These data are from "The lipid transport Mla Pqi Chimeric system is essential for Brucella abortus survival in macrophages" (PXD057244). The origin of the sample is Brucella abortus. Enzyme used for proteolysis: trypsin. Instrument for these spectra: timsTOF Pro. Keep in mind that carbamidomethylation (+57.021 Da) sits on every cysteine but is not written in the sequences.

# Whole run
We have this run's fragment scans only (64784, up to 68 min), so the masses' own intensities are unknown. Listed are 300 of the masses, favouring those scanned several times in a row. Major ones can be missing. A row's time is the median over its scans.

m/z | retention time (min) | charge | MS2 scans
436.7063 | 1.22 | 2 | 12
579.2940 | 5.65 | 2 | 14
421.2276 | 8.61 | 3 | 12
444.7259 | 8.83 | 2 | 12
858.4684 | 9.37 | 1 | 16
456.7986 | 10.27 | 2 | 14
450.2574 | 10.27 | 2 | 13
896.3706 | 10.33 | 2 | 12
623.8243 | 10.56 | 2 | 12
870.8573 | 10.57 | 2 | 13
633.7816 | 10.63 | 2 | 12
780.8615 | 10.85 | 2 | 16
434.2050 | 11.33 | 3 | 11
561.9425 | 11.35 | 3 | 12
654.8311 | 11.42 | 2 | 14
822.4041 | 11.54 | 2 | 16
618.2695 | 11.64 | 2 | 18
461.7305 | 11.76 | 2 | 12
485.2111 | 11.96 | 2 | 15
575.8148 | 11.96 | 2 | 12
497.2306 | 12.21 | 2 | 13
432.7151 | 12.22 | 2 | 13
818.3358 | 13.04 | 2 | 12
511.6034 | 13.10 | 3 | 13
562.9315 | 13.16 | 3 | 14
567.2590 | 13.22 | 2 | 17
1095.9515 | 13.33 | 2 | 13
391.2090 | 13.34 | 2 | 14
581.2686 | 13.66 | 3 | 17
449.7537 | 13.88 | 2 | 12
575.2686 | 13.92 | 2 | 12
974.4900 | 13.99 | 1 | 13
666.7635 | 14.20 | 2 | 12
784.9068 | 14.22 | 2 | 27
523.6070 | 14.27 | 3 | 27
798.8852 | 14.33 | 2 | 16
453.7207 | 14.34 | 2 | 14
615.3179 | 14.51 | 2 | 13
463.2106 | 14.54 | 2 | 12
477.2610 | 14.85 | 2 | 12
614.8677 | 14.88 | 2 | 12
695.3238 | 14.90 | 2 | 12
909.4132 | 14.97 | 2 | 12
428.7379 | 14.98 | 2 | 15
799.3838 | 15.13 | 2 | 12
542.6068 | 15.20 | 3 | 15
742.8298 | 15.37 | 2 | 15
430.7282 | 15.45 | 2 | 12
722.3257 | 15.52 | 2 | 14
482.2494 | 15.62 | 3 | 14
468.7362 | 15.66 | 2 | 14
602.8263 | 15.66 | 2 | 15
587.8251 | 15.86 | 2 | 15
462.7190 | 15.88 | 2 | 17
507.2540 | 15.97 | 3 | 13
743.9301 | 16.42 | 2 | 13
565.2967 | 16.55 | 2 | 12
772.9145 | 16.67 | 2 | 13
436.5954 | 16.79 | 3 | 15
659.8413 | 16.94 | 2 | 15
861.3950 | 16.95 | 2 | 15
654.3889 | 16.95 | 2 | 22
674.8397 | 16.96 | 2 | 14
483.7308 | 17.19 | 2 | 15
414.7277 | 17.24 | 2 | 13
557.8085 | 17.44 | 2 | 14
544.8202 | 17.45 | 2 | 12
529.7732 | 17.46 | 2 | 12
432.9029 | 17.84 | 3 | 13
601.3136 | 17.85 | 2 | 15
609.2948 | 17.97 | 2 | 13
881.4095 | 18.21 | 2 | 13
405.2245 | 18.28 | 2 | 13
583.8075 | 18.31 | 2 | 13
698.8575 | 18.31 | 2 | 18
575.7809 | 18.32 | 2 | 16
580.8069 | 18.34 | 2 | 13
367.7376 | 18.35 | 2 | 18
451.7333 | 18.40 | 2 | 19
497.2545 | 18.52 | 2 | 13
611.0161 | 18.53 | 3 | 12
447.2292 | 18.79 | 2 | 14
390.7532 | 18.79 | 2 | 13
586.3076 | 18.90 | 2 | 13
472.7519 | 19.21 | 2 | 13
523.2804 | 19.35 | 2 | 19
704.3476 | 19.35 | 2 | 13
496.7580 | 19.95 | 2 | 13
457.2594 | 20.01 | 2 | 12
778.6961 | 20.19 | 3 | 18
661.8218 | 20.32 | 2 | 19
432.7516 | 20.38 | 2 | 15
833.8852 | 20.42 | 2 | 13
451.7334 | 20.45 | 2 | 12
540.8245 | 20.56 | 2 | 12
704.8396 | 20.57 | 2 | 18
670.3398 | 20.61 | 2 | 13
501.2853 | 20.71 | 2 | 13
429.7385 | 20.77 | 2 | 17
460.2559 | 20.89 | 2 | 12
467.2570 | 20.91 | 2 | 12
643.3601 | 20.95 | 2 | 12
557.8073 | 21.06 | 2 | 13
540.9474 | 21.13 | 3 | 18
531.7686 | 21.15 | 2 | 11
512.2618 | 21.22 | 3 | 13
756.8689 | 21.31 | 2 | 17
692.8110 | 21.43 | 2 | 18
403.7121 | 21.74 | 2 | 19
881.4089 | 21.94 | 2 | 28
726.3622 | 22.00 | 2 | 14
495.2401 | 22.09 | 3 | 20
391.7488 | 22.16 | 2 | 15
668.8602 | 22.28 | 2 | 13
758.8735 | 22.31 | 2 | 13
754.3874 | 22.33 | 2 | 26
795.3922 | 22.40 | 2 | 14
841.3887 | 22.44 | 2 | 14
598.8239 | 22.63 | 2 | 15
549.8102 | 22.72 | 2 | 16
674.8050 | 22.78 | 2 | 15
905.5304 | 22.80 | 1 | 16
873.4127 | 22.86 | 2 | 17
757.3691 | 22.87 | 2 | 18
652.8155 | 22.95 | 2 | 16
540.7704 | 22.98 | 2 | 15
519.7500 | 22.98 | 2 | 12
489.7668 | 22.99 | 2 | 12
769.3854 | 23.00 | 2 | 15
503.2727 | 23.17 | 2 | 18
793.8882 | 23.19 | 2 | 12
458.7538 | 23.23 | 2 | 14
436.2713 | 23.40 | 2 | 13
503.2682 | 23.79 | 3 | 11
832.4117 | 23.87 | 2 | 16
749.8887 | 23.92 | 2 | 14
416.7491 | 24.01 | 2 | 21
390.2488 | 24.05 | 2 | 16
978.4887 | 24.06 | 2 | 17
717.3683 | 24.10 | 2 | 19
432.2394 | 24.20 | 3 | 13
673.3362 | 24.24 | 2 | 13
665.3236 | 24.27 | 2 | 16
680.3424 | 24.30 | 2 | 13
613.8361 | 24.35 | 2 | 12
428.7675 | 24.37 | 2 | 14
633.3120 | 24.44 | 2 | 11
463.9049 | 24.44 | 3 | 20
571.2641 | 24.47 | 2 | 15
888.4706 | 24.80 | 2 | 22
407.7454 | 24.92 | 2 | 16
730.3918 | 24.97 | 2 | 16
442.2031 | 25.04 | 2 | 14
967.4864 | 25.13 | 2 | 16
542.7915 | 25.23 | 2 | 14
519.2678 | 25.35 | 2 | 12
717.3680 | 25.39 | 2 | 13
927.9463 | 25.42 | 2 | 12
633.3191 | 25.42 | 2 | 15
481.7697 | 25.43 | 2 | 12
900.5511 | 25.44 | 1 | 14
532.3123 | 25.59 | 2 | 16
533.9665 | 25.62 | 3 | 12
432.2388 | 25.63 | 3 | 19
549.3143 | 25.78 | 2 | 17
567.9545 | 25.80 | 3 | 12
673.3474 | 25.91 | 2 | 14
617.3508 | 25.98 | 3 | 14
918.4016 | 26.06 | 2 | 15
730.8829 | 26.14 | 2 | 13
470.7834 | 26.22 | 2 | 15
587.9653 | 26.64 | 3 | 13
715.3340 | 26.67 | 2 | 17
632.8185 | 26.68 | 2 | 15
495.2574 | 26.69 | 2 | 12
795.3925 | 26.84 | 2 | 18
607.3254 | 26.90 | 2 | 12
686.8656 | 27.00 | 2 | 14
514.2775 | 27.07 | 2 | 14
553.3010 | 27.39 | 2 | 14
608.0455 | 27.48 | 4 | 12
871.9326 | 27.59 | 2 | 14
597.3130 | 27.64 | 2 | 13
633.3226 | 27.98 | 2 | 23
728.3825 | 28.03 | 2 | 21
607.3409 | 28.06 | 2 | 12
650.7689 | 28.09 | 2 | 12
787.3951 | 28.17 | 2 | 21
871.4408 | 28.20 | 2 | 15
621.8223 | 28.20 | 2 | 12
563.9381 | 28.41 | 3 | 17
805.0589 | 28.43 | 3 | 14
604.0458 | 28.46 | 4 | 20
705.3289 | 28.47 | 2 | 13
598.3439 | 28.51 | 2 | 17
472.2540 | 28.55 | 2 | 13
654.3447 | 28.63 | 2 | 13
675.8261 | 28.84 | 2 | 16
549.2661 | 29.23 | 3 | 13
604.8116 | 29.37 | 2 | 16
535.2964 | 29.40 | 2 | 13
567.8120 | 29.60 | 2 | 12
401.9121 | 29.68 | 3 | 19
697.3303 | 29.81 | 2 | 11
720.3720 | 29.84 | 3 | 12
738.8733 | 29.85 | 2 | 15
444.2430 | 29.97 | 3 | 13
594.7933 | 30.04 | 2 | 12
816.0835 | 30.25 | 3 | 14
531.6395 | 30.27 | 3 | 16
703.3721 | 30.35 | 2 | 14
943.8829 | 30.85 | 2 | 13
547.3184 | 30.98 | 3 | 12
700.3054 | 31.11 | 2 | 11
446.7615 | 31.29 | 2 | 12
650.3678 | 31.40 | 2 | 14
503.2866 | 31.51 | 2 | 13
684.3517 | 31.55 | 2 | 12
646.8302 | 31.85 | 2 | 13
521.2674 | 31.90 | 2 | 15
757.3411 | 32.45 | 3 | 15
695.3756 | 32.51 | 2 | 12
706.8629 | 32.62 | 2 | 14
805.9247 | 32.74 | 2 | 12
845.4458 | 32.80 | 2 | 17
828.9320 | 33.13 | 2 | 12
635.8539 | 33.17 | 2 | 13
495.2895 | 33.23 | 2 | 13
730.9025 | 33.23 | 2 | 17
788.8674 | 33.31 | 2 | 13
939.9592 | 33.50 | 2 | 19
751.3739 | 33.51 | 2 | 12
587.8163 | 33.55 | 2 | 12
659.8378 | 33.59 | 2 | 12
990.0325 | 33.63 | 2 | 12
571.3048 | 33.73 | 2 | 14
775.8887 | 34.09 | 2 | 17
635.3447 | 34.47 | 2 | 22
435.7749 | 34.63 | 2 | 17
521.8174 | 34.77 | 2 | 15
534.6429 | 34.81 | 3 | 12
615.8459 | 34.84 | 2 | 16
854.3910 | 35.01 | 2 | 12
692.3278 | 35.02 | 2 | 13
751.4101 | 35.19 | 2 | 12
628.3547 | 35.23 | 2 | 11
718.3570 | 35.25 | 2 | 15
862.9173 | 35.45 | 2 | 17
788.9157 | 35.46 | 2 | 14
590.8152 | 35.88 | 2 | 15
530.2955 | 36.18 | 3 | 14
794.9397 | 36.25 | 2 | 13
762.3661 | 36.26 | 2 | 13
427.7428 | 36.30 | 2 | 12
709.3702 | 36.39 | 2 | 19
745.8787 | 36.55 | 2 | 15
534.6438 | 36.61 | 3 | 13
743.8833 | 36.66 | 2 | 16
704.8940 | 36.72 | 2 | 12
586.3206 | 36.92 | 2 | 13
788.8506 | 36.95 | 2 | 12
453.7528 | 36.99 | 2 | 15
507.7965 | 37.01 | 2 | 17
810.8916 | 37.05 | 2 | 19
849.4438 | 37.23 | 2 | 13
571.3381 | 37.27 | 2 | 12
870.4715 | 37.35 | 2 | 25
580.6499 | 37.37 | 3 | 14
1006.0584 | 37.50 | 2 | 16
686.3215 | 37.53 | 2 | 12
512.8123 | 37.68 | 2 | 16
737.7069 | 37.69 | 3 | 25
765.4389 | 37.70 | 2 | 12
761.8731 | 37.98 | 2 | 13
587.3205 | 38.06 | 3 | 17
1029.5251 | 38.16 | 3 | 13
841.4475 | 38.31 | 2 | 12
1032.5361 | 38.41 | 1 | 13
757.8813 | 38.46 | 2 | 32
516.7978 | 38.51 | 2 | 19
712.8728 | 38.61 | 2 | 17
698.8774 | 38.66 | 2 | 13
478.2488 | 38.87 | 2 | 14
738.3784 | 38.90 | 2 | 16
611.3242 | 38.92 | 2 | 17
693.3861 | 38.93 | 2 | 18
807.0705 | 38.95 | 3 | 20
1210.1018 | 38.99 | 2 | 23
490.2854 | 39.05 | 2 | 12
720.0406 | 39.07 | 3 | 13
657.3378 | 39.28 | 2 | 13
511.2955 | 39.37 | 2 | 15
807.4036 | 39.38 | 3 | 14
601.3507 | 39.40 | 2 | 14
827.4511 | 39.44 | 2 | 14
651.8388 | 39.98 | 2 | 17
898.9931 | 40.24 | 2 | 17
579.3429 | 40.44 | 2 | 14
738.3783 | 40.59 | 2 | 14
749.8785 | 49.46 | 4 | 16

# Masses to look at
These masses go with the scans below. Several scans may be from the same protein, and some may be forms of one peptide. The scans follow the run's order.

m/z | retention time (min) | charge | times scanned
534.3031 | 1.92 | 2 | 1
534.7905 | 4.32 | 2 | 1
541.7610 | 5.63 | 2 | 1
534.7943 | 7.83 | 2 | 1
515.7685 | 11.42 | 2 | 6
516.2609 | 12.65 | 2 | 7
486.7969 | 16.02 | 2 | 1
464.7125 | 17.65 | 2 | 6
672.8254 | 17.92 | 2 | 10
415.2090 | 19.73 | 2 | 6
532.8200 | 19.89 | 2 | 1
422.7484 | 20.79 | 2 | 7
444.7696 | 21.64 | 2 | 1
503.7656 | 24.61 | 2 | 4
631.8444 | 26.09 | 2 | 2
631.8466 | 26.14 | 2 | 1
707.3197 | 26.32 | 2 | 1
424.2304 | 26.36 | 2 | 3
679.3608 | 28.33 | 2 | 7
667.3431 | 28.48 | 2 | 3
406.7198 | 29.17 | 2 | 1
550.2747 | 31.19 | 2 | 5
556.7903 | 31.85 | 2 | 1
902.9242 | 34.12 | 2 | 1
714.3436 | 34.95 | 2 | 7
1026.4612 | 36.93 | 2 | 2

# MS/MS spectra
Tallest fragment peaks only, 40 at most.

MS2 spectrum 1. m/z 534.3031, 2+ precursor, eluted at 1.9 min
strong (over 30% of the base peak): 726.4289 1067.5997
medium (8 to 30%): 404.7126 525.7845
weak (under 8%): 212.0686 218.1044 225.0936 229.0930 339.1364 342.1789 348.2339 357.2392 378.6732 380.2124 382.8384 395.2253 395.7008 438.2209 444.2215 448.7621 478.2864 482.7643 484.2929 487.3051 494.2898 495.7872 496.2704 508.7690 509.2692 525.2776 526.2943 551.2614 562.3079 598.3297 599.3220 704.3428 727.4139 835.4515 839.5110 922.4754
Matches: {"NNLKNHSIK": "99%"}
Source protein: Hypothetical membrane protein (BruAb1_1285, F8WJS4)
Identified fragments:
  484.2929 y4
  598.3297 y5 +N
  726.4289 y6 +K
  839.5110 y7 +L
  229.0930 b2 +NN
  342.1789 b3 +L
  404.7126 b7(2+)
  212.0686 b2-17
  704.3428 b6-17
  395.7008 b7-18(2+)
  525.7845 p-17(2+)
  1067.5997 p

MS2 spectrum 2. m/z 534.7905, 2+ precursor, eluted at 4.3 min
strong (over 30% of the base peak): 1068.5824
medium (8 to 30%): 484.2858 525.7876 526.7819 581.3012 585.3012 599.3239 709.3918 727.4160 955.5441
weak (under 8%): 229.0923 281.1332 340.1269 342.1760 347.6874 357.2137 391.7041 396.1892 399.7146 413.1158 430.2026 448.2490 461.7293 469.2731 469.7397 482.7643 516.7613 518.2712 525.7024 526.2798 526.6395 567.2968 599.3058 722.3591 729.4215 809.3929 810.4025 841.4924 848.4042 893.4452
Compared with scan 1, this peptide measures about 0.97 Da heavier. Shared peaks include that scan's b2, b3 and y4. Shifted by that mass: that scan's y5 to 599.3058, y6 to 727.4160.
Matches: {"NNLKN[Deamidated]HSIK": "99%"}
Source protein: Hypothetical membrane protein (BruAb1_1285, F8WJS4)
Identified fragments:
  484.2858 y4
  599.3058 y5 +N[Deamidated]
  727.4160 y6 +K
  229.0923 b2 +NN
  342.1760 b3 +L
  585.3012 b5 +KN[Deamidated]
  722.3591 b6 +H
  809.3929 b7 +S
  581.3012 y5-18
  709.3918 y6-18
  567.2968 b5-18
  396.1892 b7-18(2+)
  525.7876 p-18(2+)
  526.2798 p-17(2+)
  1068.5824 p
  340.1269 internal-N[Deamidated]HS
  357.2137 internal-LKN[Deamidated]
  810.4025 b7 13C

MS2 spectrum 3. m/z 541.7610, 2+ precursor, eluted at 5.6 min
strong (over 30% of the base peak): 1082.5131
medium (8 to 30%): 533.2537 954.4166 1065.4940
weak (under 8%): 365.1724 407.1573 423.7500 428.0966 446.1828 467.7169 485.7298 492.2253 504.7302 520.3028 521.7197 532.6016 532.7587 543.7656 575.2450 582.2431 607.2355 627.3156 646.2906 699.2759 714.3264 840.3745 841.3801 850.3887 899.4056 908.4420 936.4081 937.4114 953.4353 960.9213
Matches: no peptide assigned

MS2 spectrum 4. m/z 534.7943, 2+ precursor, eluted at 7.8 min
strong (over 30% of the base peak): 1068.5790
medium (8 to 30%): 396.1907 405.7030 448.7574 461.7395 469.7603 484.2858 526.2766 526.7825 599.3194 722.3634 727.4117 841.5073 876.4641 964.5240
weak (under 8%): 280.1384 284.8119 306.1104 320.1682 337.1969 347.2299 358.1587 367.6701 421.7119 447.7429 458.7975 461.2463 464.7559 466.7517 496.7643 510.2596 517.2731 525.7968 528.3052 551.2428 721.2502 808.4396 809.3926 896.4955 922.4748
Same precursor as scan 2, but 4 min later. Recurring here: scan 2's b6, b7, y4, y5 and y6.
Matches: {"NNLKN[Deamidated]HSIK": "99%"}
Source protein: Hypothetical membrane protein (BruAb1_1285, F8WJS4)
Identified fragments:
  347.2299 y3 +SIK
  484.2858 y4 +H
  599.3194 y5 +N[Deamidated]
  727.4117 y6 +K
  722.3634 b6
  809.3926 b7 +S
  922.4748 b8 +I
  461.7395 b8(2+)
  396.1907 b7-18(2+)
  525.7968 p-18(2+)
  526.2766 p-17(2+)
  1068.5790 p
  526.7825 p-17(2+) 13C

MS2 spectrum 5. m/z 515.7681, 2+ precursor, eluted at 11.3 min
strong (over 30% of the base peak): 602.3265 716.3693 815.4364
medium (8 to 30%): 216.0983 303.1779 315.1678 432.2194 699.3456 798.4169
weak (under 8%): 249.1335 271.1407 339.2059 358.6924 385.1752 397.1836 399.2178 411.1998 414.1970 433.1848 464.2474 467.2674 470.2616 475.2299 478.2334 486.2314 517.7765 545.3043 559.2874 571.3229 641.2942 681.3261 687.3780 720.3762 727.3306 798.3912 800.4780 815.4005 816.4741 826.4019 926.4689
Matches: {"SQVNGIEQR": "99%"}
Source protein: Hypothetical membrane protein (BruAb1_1285, F8WJS4)
Identified fragments:
  303.1779 y2 +QR
  432.2194 y3 +E
  545.3043 y4 +I
  602.3265 y5 +G
  716.3693 y6 +N
  358.6924 y6(2+)
  815.4364 y7 +V
  216.0983 b2 +SQ
  315.1678 b3 +V
  486.2314 b5 +NG
  699.3456 y6-17
  798.4169 y7-17
  399.2178 y7-18(2+)
  926.4689 y8-17
  411.1998 b4-18
  271.1407 internal-VNG
  414.1970 internal-NGIE

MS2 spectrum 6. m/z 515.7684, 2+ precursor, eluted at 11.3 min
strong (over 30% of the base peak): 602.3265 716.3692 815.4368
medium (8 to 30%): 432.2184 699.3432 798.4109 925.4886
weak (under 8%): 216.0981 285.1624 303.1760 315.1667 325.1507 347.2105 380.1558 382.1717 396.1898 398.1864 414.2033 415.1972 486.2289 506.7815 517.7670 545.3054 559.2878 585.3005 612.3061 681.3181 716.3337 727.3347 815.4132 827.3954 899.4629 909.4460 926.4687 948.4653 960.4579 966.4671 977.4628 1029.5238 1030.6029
Same precursor as scan 5 and at about the same time. The peaks in common include that scan's b3, b5, y2, y3, y4, y5, y6 and y7.
Matches: {"SQVNGIEQR": "99%"}
Source protein: Hypothetical membrane protein (BruAb1_1285, F8WJS4)
Identified fragments:
  303.1760 y2 +QR
  432.2184 y3 +E
  545.3054 y4 +I
  602.3265 y5 +G
  716.3692 y6 +N
  815.4368 y7 +V
  216.0981 b2 +SQ
  315.1667 b3 +V
  486.2289 b5 +NG
  415.1972 y3-17
  585.3005 y5-17
  699.3432 y6-17
  798.4109 y7-17
  925.4886 y8-18
  926.4687 y8-17

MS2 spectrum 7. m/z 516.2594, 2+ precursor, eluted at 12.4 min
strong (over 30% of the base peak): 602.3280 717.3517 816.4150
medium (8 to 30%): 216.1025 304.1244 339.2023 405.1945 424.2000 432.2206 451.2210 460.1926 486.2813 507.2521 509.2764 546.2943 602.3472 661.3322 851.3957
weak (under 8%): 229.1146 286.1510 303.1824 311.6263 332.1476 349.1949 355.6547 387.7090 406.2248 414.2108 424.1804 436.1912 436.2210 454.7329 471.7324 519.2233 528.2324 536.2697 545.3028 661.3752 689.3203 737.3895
Compared with scan 6, this peptide measures about 0.98 Da heavier. Shared peaks include that scan's y2, y3, y4 and y5. Moved by the same mass: scan 6's y6 to 717.3517, y7 to 816.4150.
Matches: {"SQVN[Deamidated]GIEQR": "99%"}
Source protein: Hypothetical membrane protein (BruAb1_1285, F8WJS4)
Identified fragments:
  303.1824 y2 +QR
  432.2206 y3 +E
  545.3028 y4 +I
  602.3280 y5 +G
  717.3517 y6 +N[Deamidated]
  816.4150 y7 +V
  286.1510 y2-17
  414.2108 y3-18
  507.2521 p-18(2+)

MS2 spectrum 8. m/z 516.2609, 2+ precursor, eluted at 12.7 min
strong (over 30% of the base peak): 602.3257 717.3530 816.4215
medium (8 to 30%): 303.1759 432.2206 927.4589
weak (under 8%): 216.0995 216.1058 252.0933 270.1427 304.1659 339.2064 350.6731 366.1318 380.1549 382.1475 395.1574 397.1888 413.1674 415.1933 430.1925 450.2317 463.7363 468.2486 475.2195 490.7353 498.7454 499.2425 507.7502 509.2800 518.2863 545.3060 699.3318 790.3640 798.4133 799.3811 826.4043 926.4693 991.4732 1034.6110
Same precursor as scan 7 and at about the same time. The peaks in common include scan 7's y2, y3, y4, y5, y6 and y7.
Matches: {"SQVN[Deamidated]GIEQR": "99%"}
Source protein: Hypothetical membrane protein (BruAb1_1285, F8WJS4)
Identified fragments:
  303.1759 y2 +QR
  432.2206 y3 +E
  545.3060 y4 +I
  602.3257 y5 +G
  717.3530 y6 +N[Deamidated]
  816.4215 y7 +V
  216.0995 b2 +SQ
  430.1925 b4 +VN[Deamidated]
  415.1933 y3-17
  798.4133 y7-18
  926.4693 y8-18
  927.4589 y8-17
  463.7363 y8-18(2+)
  413.1674 b4-17
  507.7502 p-17(2+)

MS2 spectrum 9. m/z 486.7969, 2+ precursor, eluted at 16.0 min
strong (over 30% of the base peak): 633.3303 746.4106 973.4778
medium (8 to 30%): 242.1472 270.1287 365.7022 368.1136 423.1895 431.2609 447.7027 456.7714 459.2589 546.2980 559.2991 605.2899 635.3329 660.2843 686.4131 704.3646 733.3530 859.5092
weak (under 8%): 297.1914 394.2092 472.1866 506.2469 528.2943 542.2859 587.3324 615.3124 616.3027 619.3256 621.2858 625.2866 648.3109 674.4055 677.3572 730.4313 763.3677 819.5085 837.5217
Matches: {"ILLSDAGRK": "99%"}
Source protein: Transcriptional regulator, LysR family (BruAb2_0327, Q579C5)
Identified fragments:
  546.2980 y5
  633.3303 y6 +S
  746.4106 y7 +L
  859.5092 y8 +L
  528.2943 y5-18
  615.3124 y6-18
  616.3027 y6-17

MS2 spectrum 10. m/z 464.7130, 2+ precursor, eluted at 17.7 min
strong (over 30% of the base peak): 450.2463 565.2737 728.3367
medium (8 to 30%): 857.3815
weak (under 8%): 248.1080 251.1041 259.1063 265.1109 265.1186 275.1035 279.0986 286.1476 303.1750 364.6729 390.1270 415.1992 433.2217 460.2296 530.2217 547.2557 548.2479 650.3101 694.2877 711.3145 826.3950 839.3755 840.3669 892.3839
Matches: {"AEYDFQR": "99%"}
Source protein: Hypothetical membrane protein (BruAb1_1285, F8WJS4)
Identified fragments:
  303.1750 y2 +QR
  450.2463 y3 +F
  565.2737 y4 +D
  728.3367 y5 +Y
  364.6729 y5(2+)
  857.3815 y6 +E
  286.1476 y2-17
  433.2217 y3-17
  548.2479 y4-17
  711.3145 y5-17
  839.3755 y6-18
  251.1041 internal-YD-28
  279.0986 internal-YD

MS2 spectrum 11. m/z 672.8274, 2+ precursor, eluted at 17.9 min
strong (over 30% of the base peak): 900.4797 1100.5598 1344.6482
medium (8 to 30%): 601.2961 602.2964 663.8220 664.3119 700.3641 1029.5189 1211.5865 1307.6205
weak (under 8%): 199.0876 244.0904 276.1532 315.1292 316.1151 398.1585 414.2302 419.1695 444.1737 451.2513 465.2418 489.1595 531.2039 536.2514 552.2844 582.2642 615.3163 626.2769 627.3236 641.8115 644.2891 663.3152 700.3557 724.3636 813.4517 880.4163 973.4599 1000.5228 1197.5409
Matches: unassigned

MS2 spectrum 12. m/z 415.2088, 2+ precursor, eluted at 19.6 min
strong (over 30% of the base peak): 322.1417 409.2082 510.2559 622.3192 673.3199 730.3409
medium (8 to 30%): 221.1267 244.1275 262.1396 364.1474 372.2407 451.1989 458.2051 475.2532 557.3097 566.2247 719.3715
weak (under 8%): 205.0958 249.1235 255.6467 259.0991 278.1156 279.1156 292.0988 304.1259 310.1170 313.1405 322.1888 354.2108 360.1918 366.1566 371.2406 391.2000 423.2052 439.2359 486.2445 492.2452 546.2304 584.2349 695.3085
Matches: {"VGYTFDK": "99%"}
Source protein: Hypothetical membrane protein (BruAb1_1285, F8WJS4)
Identified fragments:
  262.1396 y2 +DK
  409.2082 y3 +F
  510.2559 y4 +T
  673.3199 y5 +Y
  730.3409 y6 +G
  244.1275 y2-18
  391.2000 y3-18
  492.2452 y4-18
  221.1267 internal-TF-28
  249.1235 internal-TF
  322.1417 internal-GYT
  364.1474 internal-TFD

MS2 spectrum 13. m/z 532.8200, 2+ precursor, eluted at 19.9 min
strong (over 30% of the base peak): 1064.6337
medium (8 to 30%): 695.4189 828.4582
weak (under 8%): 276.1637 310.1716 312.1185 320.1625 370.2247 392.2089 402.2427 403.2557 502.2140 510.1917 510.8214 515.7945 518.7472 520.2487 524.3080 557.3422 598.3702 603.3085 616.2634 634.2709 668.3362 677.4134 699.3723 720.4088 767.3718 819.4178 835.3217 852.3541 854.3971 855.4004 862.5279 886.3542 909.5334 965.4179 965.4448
Matches: {"NVRPPVGLGR": "90%"}
Source protein: Alanine--tRNA ligase (BruAb1_1059, Q57D77)
Identified fragments:
  402.2427 y4
  598.3702 y6 +PV
  695.4189 y7 +P
  370.2247 b3 +NVR
  720.4088 b7
  524.3080 p-17(2+)
  1064.6337 p

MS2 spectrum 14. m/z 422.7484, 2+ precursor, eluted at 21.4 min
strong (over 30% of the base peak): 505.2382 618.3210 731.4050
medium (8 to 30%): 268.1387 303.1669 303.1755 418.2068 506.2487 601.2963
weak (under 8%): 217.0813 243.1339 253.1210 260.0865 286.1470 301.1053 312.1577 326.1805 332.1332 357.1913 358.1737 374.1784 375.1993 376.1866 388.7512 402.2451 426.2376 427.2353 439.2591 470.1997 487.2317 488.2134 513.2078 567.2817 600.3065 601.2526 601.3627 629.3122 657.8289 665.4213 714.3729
Against scan 9, the neutral mass is about 128.10 Da lighter. Moved by the same mass: scan 9's y5 to 418.2068 (y4 here), y6 to 505.2382 (y5 here), y7 to 618.3210 (y6 here), y8 to 731.4050 (y7 here).
Matches: {"ILLSDAGR": "99%"}
Source protein: Transcriptional regulator, LysR family (BruAb2_0327, Q579C5)
Identified fragments:
  303.1755 y3 +AGR
  418.2068 y4 +D
  505.2382 y5 +S
  253.1210 y5(2+)
  618.3210 y6 +L
  731.4050 y7 +L
  286.1470 y3-17
  487.2317 y5-18
  488.2134 y5-17
  600.3065 y6-18
  601.2963 y6-17
  714.3729 y7-17

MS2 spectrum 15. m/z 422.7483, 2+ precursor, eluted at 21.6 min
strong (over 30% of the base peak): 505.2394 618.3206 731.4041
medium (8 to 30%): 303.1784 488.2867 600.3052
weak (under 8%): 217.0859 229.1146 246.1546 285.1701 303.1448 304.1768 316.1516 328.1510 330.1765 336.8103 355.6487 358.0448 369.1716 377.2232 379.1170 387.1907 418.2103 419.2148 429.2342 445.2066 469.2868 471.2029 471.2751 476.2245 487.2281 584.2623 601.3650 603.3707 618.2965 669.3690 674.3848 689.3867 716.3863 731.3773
Same precursor as scan 14 and at about the same time. The peaks in common include scan 14's y3, y4, y5, y6 and y7.
Matches: {"ILLSDAGR": "99%"}
Source protein: Transcriptional regulator, LysR family (BruAb2_0327, Q579C5)
Identified fragments:
  303.1784 y3 +AGR
  418.2103 y4 +D
  505.2394 y5 +S
  618.3206 y6 +L
  731.4041 y7 +L
  285.1701 y3-18
  487.2281 y5-18
  600.3052 y6-18
  316.1516 internal-LSD
  387.1907 internal-LSDA
  429.2342 internal-LLSD

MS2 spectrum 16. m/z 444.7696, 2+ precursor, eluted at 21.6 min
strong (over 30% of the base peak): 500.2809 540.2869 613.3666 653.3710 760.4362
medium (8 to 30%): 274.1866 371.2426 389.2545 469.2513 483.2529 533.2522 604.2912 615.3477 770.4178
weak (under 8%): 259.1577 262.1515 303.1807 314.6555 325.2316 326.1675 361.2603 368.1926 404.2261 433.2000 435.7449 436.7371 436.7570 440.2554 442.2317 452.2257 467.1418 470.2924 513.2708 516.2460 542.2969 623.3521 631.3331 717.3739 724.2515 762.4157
Matches: {"KFLPEVR": "98%"}
Source protein: Transcriptional regulator, LysR family (BruAb2_0327, Q579C5)
Identified fragments:
  274.1866 y2 +VR
  500.2809 y4 +PE
  613.3666 y5 +L
  760.4362 y6 +F
  389.2545 b3 +KFL
  615.3477 b5 +PE
  483.2529 y4-17
  371.2426 b3-18
  361.2603 a3
  326.1675 internal-PEV

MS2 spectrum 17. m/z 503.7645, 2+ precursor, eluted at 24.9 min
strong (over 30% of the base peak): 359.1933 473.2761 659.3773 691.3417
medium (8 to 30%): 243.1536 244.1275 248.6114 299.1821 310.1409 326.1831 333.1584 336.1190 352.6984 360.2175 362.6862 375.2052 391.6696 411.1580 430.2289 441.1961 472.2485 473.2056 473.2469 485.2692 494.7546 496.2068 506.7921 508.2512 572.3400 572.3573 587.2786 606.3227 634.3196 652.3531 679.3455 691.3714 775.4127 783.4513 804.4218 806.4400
Matches: no peptide assigned

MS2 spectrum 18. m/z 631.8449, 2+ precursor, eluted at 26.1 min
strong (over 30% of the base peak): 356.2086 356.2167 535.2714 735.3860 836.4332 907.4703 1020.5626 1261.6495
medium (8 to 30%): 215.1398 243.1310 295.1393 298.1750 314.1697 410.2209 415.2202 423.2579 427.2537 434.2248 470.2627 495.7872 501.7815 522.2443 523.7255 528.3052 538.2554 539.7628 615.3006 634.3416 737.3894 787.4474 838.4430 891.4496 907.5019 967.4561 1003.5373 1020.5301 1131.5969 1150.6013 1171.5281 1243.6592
Matches: {"IEIATTVTGETK": "99%"}
Source protein: Alanine--tRNA ligase (BruAb1_1059, Q57D77)
Identified fragments:
  434.2248 y4
  535.2714 y5 +T
  634.3416 y6 +V
  735.3860 y7 +T
  836.4332 y8 +T
  907.4703 y9 +A
  1020.5626 y10 +I
  243.1310 b2 +IE
  356.2167 b3 +I
  427.2537 b4 +A
  528.3052 b5 +T
  1003.5373 y10-17
  501.7815 y10-18(2+)
  1131.5969 y11-18
  215.1398 a2
  314.1697 internal-EIA
  415.2202 internal-EIAT

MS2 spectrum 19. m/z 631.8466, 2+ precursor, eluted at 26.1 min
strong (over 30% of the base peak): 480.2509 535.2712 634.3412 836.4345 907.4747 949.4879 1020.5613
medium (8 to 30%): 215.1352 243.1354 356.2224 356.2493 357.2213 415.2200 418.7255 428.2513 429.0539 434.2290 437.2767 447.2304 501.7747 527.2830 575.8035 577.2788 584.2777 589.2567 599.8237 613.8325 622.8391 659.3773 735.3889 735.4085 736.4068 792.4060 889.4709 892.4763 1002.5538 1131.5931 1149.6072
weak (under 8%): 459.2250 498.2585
The same precursor as scan 18 and at about the same time. The peaks in common include scan 18's b3, y4, y5, y6, y7, y8, y9 and y10.
Matches: {"IEIATTVTGETK": "99%"}
Source protein: Alanine--tRNA ligase (BruAb1_1059, Q57D77)
Identified fragments:
  434.2290 y4
  535.2712 y5 +T
  634.3412 y6 +V
  735.3889 y7 +T
  836.4345 y8 +T
  418.7255 y8(2+)
  907.4747 y9 +A
  1020.5613 y10 +I
  1149.6072 y11 +E
  243.1354 b2 +IE
  356.2224 b3 +I
  889.4709 y9-18
  1002.5538 y10-18
  501.7747 y10-18(2+)
  1131.5931 y11-18
  215.1352 a2
  622.8391 p-18(2+)
  415.2200 internal-EIAT

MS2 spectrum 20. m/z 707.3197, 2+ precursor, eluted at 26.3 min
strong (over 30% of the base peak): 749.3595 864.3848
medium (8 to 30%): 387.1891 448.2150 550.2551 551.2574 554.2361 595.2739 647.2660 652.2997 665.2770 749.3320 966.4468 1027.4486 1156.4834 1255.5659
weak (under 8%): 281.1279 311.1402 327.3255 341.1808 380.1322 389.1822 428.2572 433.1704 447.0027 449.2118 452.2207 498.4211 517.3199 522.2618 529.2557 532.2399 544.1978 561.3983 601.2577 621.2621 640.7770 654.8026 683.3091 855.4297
Matches: {"ASVEYDPGFGTDR": "99%"}
Source protein: Oxidoreductase, Gfo/Idh/MocA family (BruAb1_2099, Q57AD8)
Identified fragments:
  448.2150 y4
  595.2739 y5 +F
  652.2997 y6 +G
  749.3595 y7 +P
  864.3848 y8 +D
  1027.4486 y9 +Y
  1156.4834 y10 +E
  1255.5659 y11 +V
  387.1891 b4
  550.2551 b5 +Y
  665.2770 b6 +D
  532.2399 b5-18
  647.2660 b6-18
  433.1704 internal-YDPG

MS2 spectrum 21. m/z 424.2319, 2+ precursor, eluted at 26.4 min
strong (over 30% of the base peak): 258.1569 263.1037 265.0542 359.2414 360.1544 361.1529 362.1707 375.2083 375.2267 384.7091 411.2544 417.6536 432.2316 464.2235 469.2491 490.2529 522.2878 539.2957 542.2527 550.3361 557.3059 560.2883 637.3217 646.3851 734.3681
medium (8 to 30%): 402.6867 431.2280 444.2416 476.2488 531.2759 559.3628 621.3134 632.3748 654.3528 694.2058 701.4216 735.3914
Matches: {"IPDFVEK": "95%"}
Source protein: Transcriptional regulator, LysR family (BruAb2_0327, Q579C5)
Identified fragments:
  375.2267 y3 +VEK
  522.2878 y4 +F
  637.3217 y5 +D
  734.3681 y6 +P

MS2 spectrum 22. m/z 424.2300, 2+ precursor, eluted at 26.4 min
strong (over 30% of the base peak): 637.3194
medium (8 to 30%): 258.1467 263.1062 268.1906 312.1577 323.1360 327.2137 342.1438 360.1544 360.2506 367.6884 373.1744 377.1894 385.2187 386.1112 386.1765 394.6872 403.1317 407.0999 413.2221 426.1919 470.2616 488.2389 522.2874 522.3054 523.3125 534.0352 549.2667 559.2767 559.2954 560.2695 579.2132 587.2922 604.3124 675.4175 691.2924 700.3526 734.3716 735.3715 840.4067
The same precursor as scan 21 and at about the same time. The peaks in common include scan 21's y4, y5 and y6.
Matches: {"IPDFVEK": "95%"}
Source protein: Transcriptional regulator, LysR family (BruAb2_0327, Q579C5)
Identified fragments:
  522.2874 y4
  637.3194 y5 +D
  734.3716 y6 +P
  367.6884 y6(2+)
  258.1467 y2-18
  360.1544 internal-PDF

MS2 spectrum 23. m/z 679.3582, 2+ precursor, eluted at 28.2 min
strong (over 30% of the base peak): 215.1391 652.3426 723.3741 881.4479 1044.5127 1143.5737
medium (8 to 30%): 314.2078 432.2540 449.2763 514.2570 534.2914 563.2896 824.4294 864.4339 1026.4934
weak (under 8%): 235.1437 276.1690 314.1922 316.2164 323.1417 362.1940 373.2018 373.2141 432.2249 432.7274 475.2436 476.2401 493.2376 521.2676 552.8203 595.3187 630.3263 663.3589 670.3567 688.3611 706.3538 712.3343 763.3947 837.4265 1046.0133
Matches: {"TLVYGTAGYGVTR": "99%"}
Source protein: Hypothetical membrane protein (BruAb1_1285, F8WJS4)
Identified fragments:
  276.1690 y2 +TR
  432.2540 y4 +GV
  595.3187 y5 +Y
  652.3426 y6 +G
  723.3741 y7 +A
  362.1940 y7(2+)
  824.4294 y8 +T
  881.4479 y9 +G
  1044.5127 y10 +Y
  1143.5737 y11 +V
  215.1391 b2 +TL
  314.2078 b3 +V
  534.2914 b5 +YG
  763.3947 b8 +TAG
  706.3538 y7-17
  864.4339 y9-17
  432.2249 y9-18(2+)
  1026.4934 y10-18
  563.2896 y11-18(2+)
  688.3611 b7-18
  670.3567 p-18(2+)

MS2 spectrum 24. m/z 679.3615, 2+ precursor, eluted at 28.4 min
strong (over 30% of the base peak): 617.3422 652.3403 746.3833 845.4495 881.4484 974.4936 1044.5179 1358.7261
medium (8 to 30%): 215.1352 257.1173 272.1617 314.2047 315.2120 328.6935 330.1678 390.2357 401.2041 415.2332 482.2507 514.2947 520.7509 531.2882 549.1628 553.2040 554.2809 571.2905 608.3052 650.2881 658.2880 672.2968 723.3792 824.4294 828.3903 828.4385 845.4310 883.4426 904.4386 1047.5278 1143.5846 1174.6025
Same precursor as scan 23 and at about the same time. The peaks in common include scan 23's b2, b3, y6, y7, y8, y9, y10 and y11.
Matches: {"TLVYGTAGYGVTR": "99%"}
Source protein: Hypothetical membrane protein (BruAb1_1285, F8WJS4)
Identified fragments:
  652.3403 y6
  723.3792 y7 +A
  824.4294 y8 +T
  881.4484 y9 +G
  1044.5179 y10 +Y
  1143.5846 y11 +V
  215.1352 b2 +TL
  314.2047 b3 +V
  415.2332 y4-17

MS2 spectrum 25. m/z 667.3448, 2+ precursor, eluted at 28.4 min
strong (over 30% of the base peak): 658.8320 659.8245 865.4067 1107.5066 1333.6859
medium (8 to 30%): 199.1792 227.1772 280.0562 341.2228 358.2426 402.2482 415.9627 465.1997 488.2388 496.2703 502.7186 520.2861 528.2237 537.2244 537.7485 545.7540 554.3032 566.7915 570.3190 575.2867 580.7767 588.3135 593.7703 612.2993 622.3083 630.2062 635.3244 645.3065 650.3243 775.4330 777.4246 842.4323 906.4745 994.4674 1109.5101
Matches: {"LLNQTEDTMLR": "99%"}
Source protein: Transcriptional regulator, LysR family (BruAb2_0327, Q579C5)
Identified fragments:
  520.2861 y4
  635.3244 y5 +D
  865.4067 y7 +TE
  1107.5066 y9 +NQ
  227.1772 b2 +LL
  341.2228 b3 +N
  570.3190 b5 +QT
  488.2388 y8-18(2+)
  545.7540 y9-17(2+)
  199.1792 a2
  658.8320 p-17(2+)

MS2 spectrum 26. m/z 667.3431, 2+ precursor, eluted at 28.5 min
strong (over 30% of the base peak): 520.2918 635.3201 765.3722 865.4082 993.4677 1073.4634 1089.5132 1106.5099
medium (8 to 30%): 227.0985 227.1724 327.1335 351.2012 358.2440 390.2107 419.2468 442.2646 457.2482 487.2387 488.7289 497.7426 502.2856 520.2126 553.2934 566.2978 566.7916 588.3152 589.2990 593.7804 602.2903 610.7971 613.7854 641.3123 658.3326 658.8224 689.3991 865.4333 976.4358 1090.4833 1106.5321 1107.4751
The same precursor as scan 25 and at about the same time. The peaks in common include that scan's b2, y4, y5 and y7.
Matches: {"LLNQTEDTMLR": "99%"}
Source protein: Transcriptional regulator, LysR family (BruAb2_0327, Q579C5)
Identified fragments:
  419.2468 y3 +MLR
  520.2918 y4 +T
  635.3201 y5 +D
  865.4082 y7 +TE
  993.4677 y8 +Q
  610.7971 y10(2+) +LN
  227.1724 b2 +LL
  502.2856 y4-18
  976.4358 y8-17
  488.7289 y8-17(2+)
  1089.5132 y9-18
  1090.4833 y9-17
  602.2903 y10-17(2+)
  553.2934 b5-17
  658.3326 p-18(2+)
  658.8224 p-17(2+)

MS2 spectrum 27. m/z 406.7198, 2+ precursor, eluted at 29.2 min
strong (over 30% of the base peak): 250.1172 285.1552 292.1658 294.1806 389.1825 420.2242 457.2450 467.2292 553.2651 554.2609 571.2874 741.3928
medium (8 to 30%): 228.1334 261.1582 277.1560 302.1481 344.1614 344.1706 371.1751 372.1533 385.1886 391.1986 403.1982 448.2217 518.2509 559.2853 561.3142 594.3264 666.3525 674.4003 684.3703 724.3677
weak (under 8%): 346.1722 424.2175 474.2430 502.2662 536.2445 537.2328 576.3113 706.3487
Matches: {"AGLNYKF": "99%"}
Source protein: Hypothetical membrane protein (BruAb1_1285, F8WJS4)
Identified fragments:
  294.1806 y2 +KF
  457.2450 y3 +Y
  571.2874 y4 +N
  684.3703 y5 +L
  741.3928 y6 +G
  277.1560 y2-17
  554.2609 y4-17
  724.3677 y6-17
  228.1334 internal-LN
  285.1552 internal-GLN
  292.1658 internal-YK
  391.1986 internal-LNY
  448.2217 internal-GLNY

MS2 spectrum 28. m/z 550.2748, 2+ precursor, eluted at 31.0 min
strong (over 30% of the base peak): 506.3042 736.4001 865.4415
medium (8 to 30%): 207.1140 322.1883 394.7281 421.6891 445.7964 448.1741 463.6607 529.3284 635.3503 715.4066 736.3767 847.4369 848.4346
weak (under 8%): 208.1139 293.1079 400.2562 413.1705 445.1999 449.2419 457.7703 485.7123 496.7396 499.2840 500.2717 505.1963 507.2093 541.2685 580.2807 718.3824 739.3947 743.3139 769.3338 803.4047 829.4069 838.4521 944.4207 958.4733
Matches: {"AYETEALFR": "99%"}
Source protein: Alanine--tRNA ligase (BruAb1_1059, Q57D77)
Identified fragments:
  322.1883 y2 +FR
  506.3042 y4 +AL
  635.3503 y5 +E
  736.4001 y6 +T
  865.4415 y7 +E
  718.3824 y6-18
  847.4369 y7-18
  207.1140 a2
  541.2685 p-18(2+)

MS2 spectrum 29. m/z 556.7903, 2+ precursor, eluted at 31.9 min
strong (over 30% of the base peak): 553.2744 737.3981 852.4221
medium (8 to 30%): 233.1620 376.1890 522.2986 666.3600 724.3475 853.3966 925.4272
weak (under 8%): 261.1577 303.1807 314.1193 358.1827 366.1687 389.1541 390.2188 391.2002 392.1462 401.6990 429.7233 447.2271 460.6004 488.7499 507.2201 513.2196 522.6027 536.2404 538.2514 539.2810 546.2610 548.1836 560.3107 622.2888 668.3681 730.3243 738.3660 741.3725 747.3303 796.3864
Matches: {"FIDAIYSAGR": "99%"}
Source protein: Oxidoreductase, Gfo/Idh/MocA family (BruAb1_2099, Q57AD8)
Identified fragments:
  303.1807 y3 +AGR
  553.2744 y5 +YS
  666.3600 y6 +I
  737.3981 y7 +A
  852.4221 y8 +D
  261.1577 b2 +FI
  376.1890 b3 +D
  447.2271 b4 +A
  560.3107 b5 +I
  358.1827 b3-18
  233.1620 a2

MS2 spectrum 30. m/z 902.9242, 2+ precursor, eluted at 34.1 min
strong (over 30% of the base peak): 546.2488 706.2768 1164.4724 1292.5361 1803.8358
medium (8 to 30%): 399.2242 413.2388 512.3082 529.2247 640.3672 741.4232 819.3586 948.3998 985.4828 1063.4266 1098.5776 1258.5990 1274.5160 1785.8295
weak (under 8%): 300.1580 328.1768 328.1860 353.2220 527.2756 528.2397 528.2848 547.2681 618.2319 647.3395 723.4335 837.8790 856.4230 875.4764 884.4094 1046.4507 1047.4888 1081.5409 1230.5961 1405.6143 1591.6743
Matches: none found
Seems to contain ions of: VLDALQTDELCPCNR (2+), giving b3 328.1860, b4 399.2242, b5 512.3082, y4 546.2488, b6 640.3672, y5 706.2768, y6 819.3586, y7 948.3998, b9 985.4828, y8 1063.4266, y9 1164.4724, b11 1258.5990, y10 1292.5361, y11 1405.6143, y13 1591.6743

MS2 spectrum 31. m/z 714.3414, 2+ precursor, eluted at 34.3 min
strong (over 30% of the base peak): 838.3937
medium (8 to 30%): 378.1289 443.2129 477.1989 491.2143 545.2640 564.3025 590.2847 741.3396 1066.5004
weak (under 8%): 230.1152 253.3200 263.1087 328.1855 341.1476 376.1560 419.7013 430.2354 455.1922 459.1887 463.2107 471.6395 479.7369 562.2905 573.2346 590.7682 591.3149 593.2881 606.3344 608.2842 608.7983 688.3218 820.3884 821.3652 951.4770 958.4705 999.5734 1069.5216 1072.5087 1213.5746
Matches: {"VDFDLPDQSYTK": "90%"}
Source protein: Alanine--tRNA ligase (BruAb1_1059, Q57D77)
Identified fragments:
  741.3396 y6
  838.3937 y7 +P
  419.7013 y7(2+)
  951.4770 y8 +L
  1066.5004 y9 +D
  1213.5746 y10 +F
  477.1989 b4
  590.2847 b5 +L
  820.3884 y7-18
  821.3652 y7-17
  459.1887 b4-18
  562.2905 a5
  341.1476 internal-PDQ
  378.1289 internal-DFD
  491.2143 internal-DFDL

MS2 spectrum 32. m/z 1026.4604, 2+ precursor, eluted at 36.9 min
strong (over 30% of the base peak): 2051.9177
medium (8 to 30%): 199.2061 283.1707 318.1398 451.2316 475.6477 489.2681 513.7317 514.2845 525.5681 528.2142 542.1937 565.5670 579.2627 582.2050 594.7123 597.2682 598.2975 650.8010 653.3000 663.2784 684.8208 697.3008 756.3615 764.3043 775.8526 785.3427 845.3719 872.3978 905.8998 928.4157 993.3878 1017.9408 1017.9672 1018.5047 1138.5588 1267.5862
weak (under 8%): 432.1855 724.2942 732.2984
Matches: {"TNFYATSGGQPGDTGFFER": "90%"}
Source protein: Alanine--tRNA ligase (BruAb1_1059, Q57D77)
Identified fragments:
  451.2316 y3 +FER
  598.2975 y4 +F
  756.3615 y6 +TG
  928.4157 y8 +GD
  1267.5862 y12
  845.3719 y16(2+)
  597.2682 b5
  785.3427 b7 +TS
  579.2627 b5-18
  1017.9408 p-17(2+)
  2051.9177 p

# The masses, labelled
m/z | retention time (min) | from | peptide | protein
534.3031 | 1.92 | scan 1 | NNLKNHSIK | Hypothetical membrane protein (F8WJS4)
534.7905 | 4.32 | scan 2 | NNLKN[Deamidated]HSIK | Hypothetical membrane protein (F8WJS4)
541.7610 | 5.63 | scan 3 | no label | -
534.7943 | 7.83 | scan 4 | NNLKN[Deamidated]HSIK | Hypothetical membrane protein (F8WJS4)
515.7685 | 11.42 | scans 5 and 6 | SQVNGIEQR | Hypothetical membrane protein (F8WJS4)
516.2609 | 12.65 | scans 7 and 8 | SQVN[Deamidated]GIEQR | Hypothetical membrane protein (F8WJS4)
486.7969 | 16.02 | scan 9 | ILLSDAGRK | Transcriptional regulator, LysR family (Q579C5)
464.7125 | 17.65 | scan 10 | AEYDFQR | Hypothetical membrane protein (F8WJS4)
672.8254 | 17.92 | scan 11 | no label | -
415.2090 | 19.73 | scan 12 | VGYTFDK | Hypothetical membrane protein (F8WJS4)
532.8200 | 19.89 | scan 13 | NVRPPVGLGR | Alanine--tRNA ligase (Q57D77)
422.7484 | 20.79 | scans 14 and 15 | ILLSDAGR | Transcriptional regulator, LysR family (Q579C5)
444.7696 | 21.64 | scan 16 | KFLPEVR | Transcriptional regulator, LysR family (Q579C5)
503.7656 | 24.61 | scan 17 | no label | -
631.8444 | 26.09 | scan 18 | IEIATTVTGETK | Alanine--tRNA ligase (Q57D77)
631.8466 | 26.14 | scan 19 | IEIATTVTGETK | Alanine--tRNA ligase (Q57D77)
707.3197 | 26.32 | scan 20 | ASVEYDPGFGTDR | Oxidoreductase, Gfo/Idh/MocA family (Q57AD8)
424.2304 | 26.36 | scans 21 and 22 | IPDFVEK | Transcriptional regulator, LysR family (Q579C5)
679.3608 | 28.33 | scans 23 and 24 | TLVYGTAGYGVTR | Hypothetical membrane protein (F8WJS4)
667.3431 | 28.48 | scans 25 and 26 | LLNQTEDTMLR | Transcriptional regulator, LysR family (Q579C5)
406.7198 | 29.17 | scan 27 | AGLNYKF | Hypothetical membrane protein (F8WJS4)
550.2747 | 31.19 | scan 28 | AYETEALFR | Alanine--tRNA ligase (Q57D77)
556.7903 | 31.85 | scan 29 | FIDAIYSAGR | Oxidoreductase, Gfo/Idh/MocA family (Q57AD8)
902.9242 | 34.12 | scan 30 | no label | -
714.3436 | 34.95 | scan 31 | VDFDLPDQSYTK | Alanine--tRNA ligase (Q57D77)
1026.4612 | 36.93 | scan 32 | TNFYATSGGQPGDTGFFER | Alanine--tRNA ligase (Q57D77)

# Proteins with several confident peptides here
- Scans 1, 2, 4, 5, 6, 7, 8, 10, 12, 23, 24 and 27: 6 peptides of Hypothetical membrane protein (BruAb1_1285, F8WJS4). These scans cover residues 122-141, 176-182 and 188-212 of its 212 residues.
- Scans 9, 14, 15, 16, 21, 22, 25 and 26: 5 peptides of Transcriptional regulator, LysR family (BruAb2_0327, Q579C5). These scans cover residues 63-77, 79-89 and 117-123 of its 310 residues.
- Scans 13, 18, 19, 28, 31 and 32: 5 peptides of Alanine--tRNA ligase (BruAb1_1059, Q57D77). These scans cover residues 2-10, 36-54, 60-71, 133-144 and 182-191 of its 247 residues.
- Scans 20 and 29: 2 peptides of Oxidoreductase, Gfo/Idh/MocA family (BruAb1_2099, Q57AD8). These scans cover residues 197-209 and 312-321 of its 328 residues.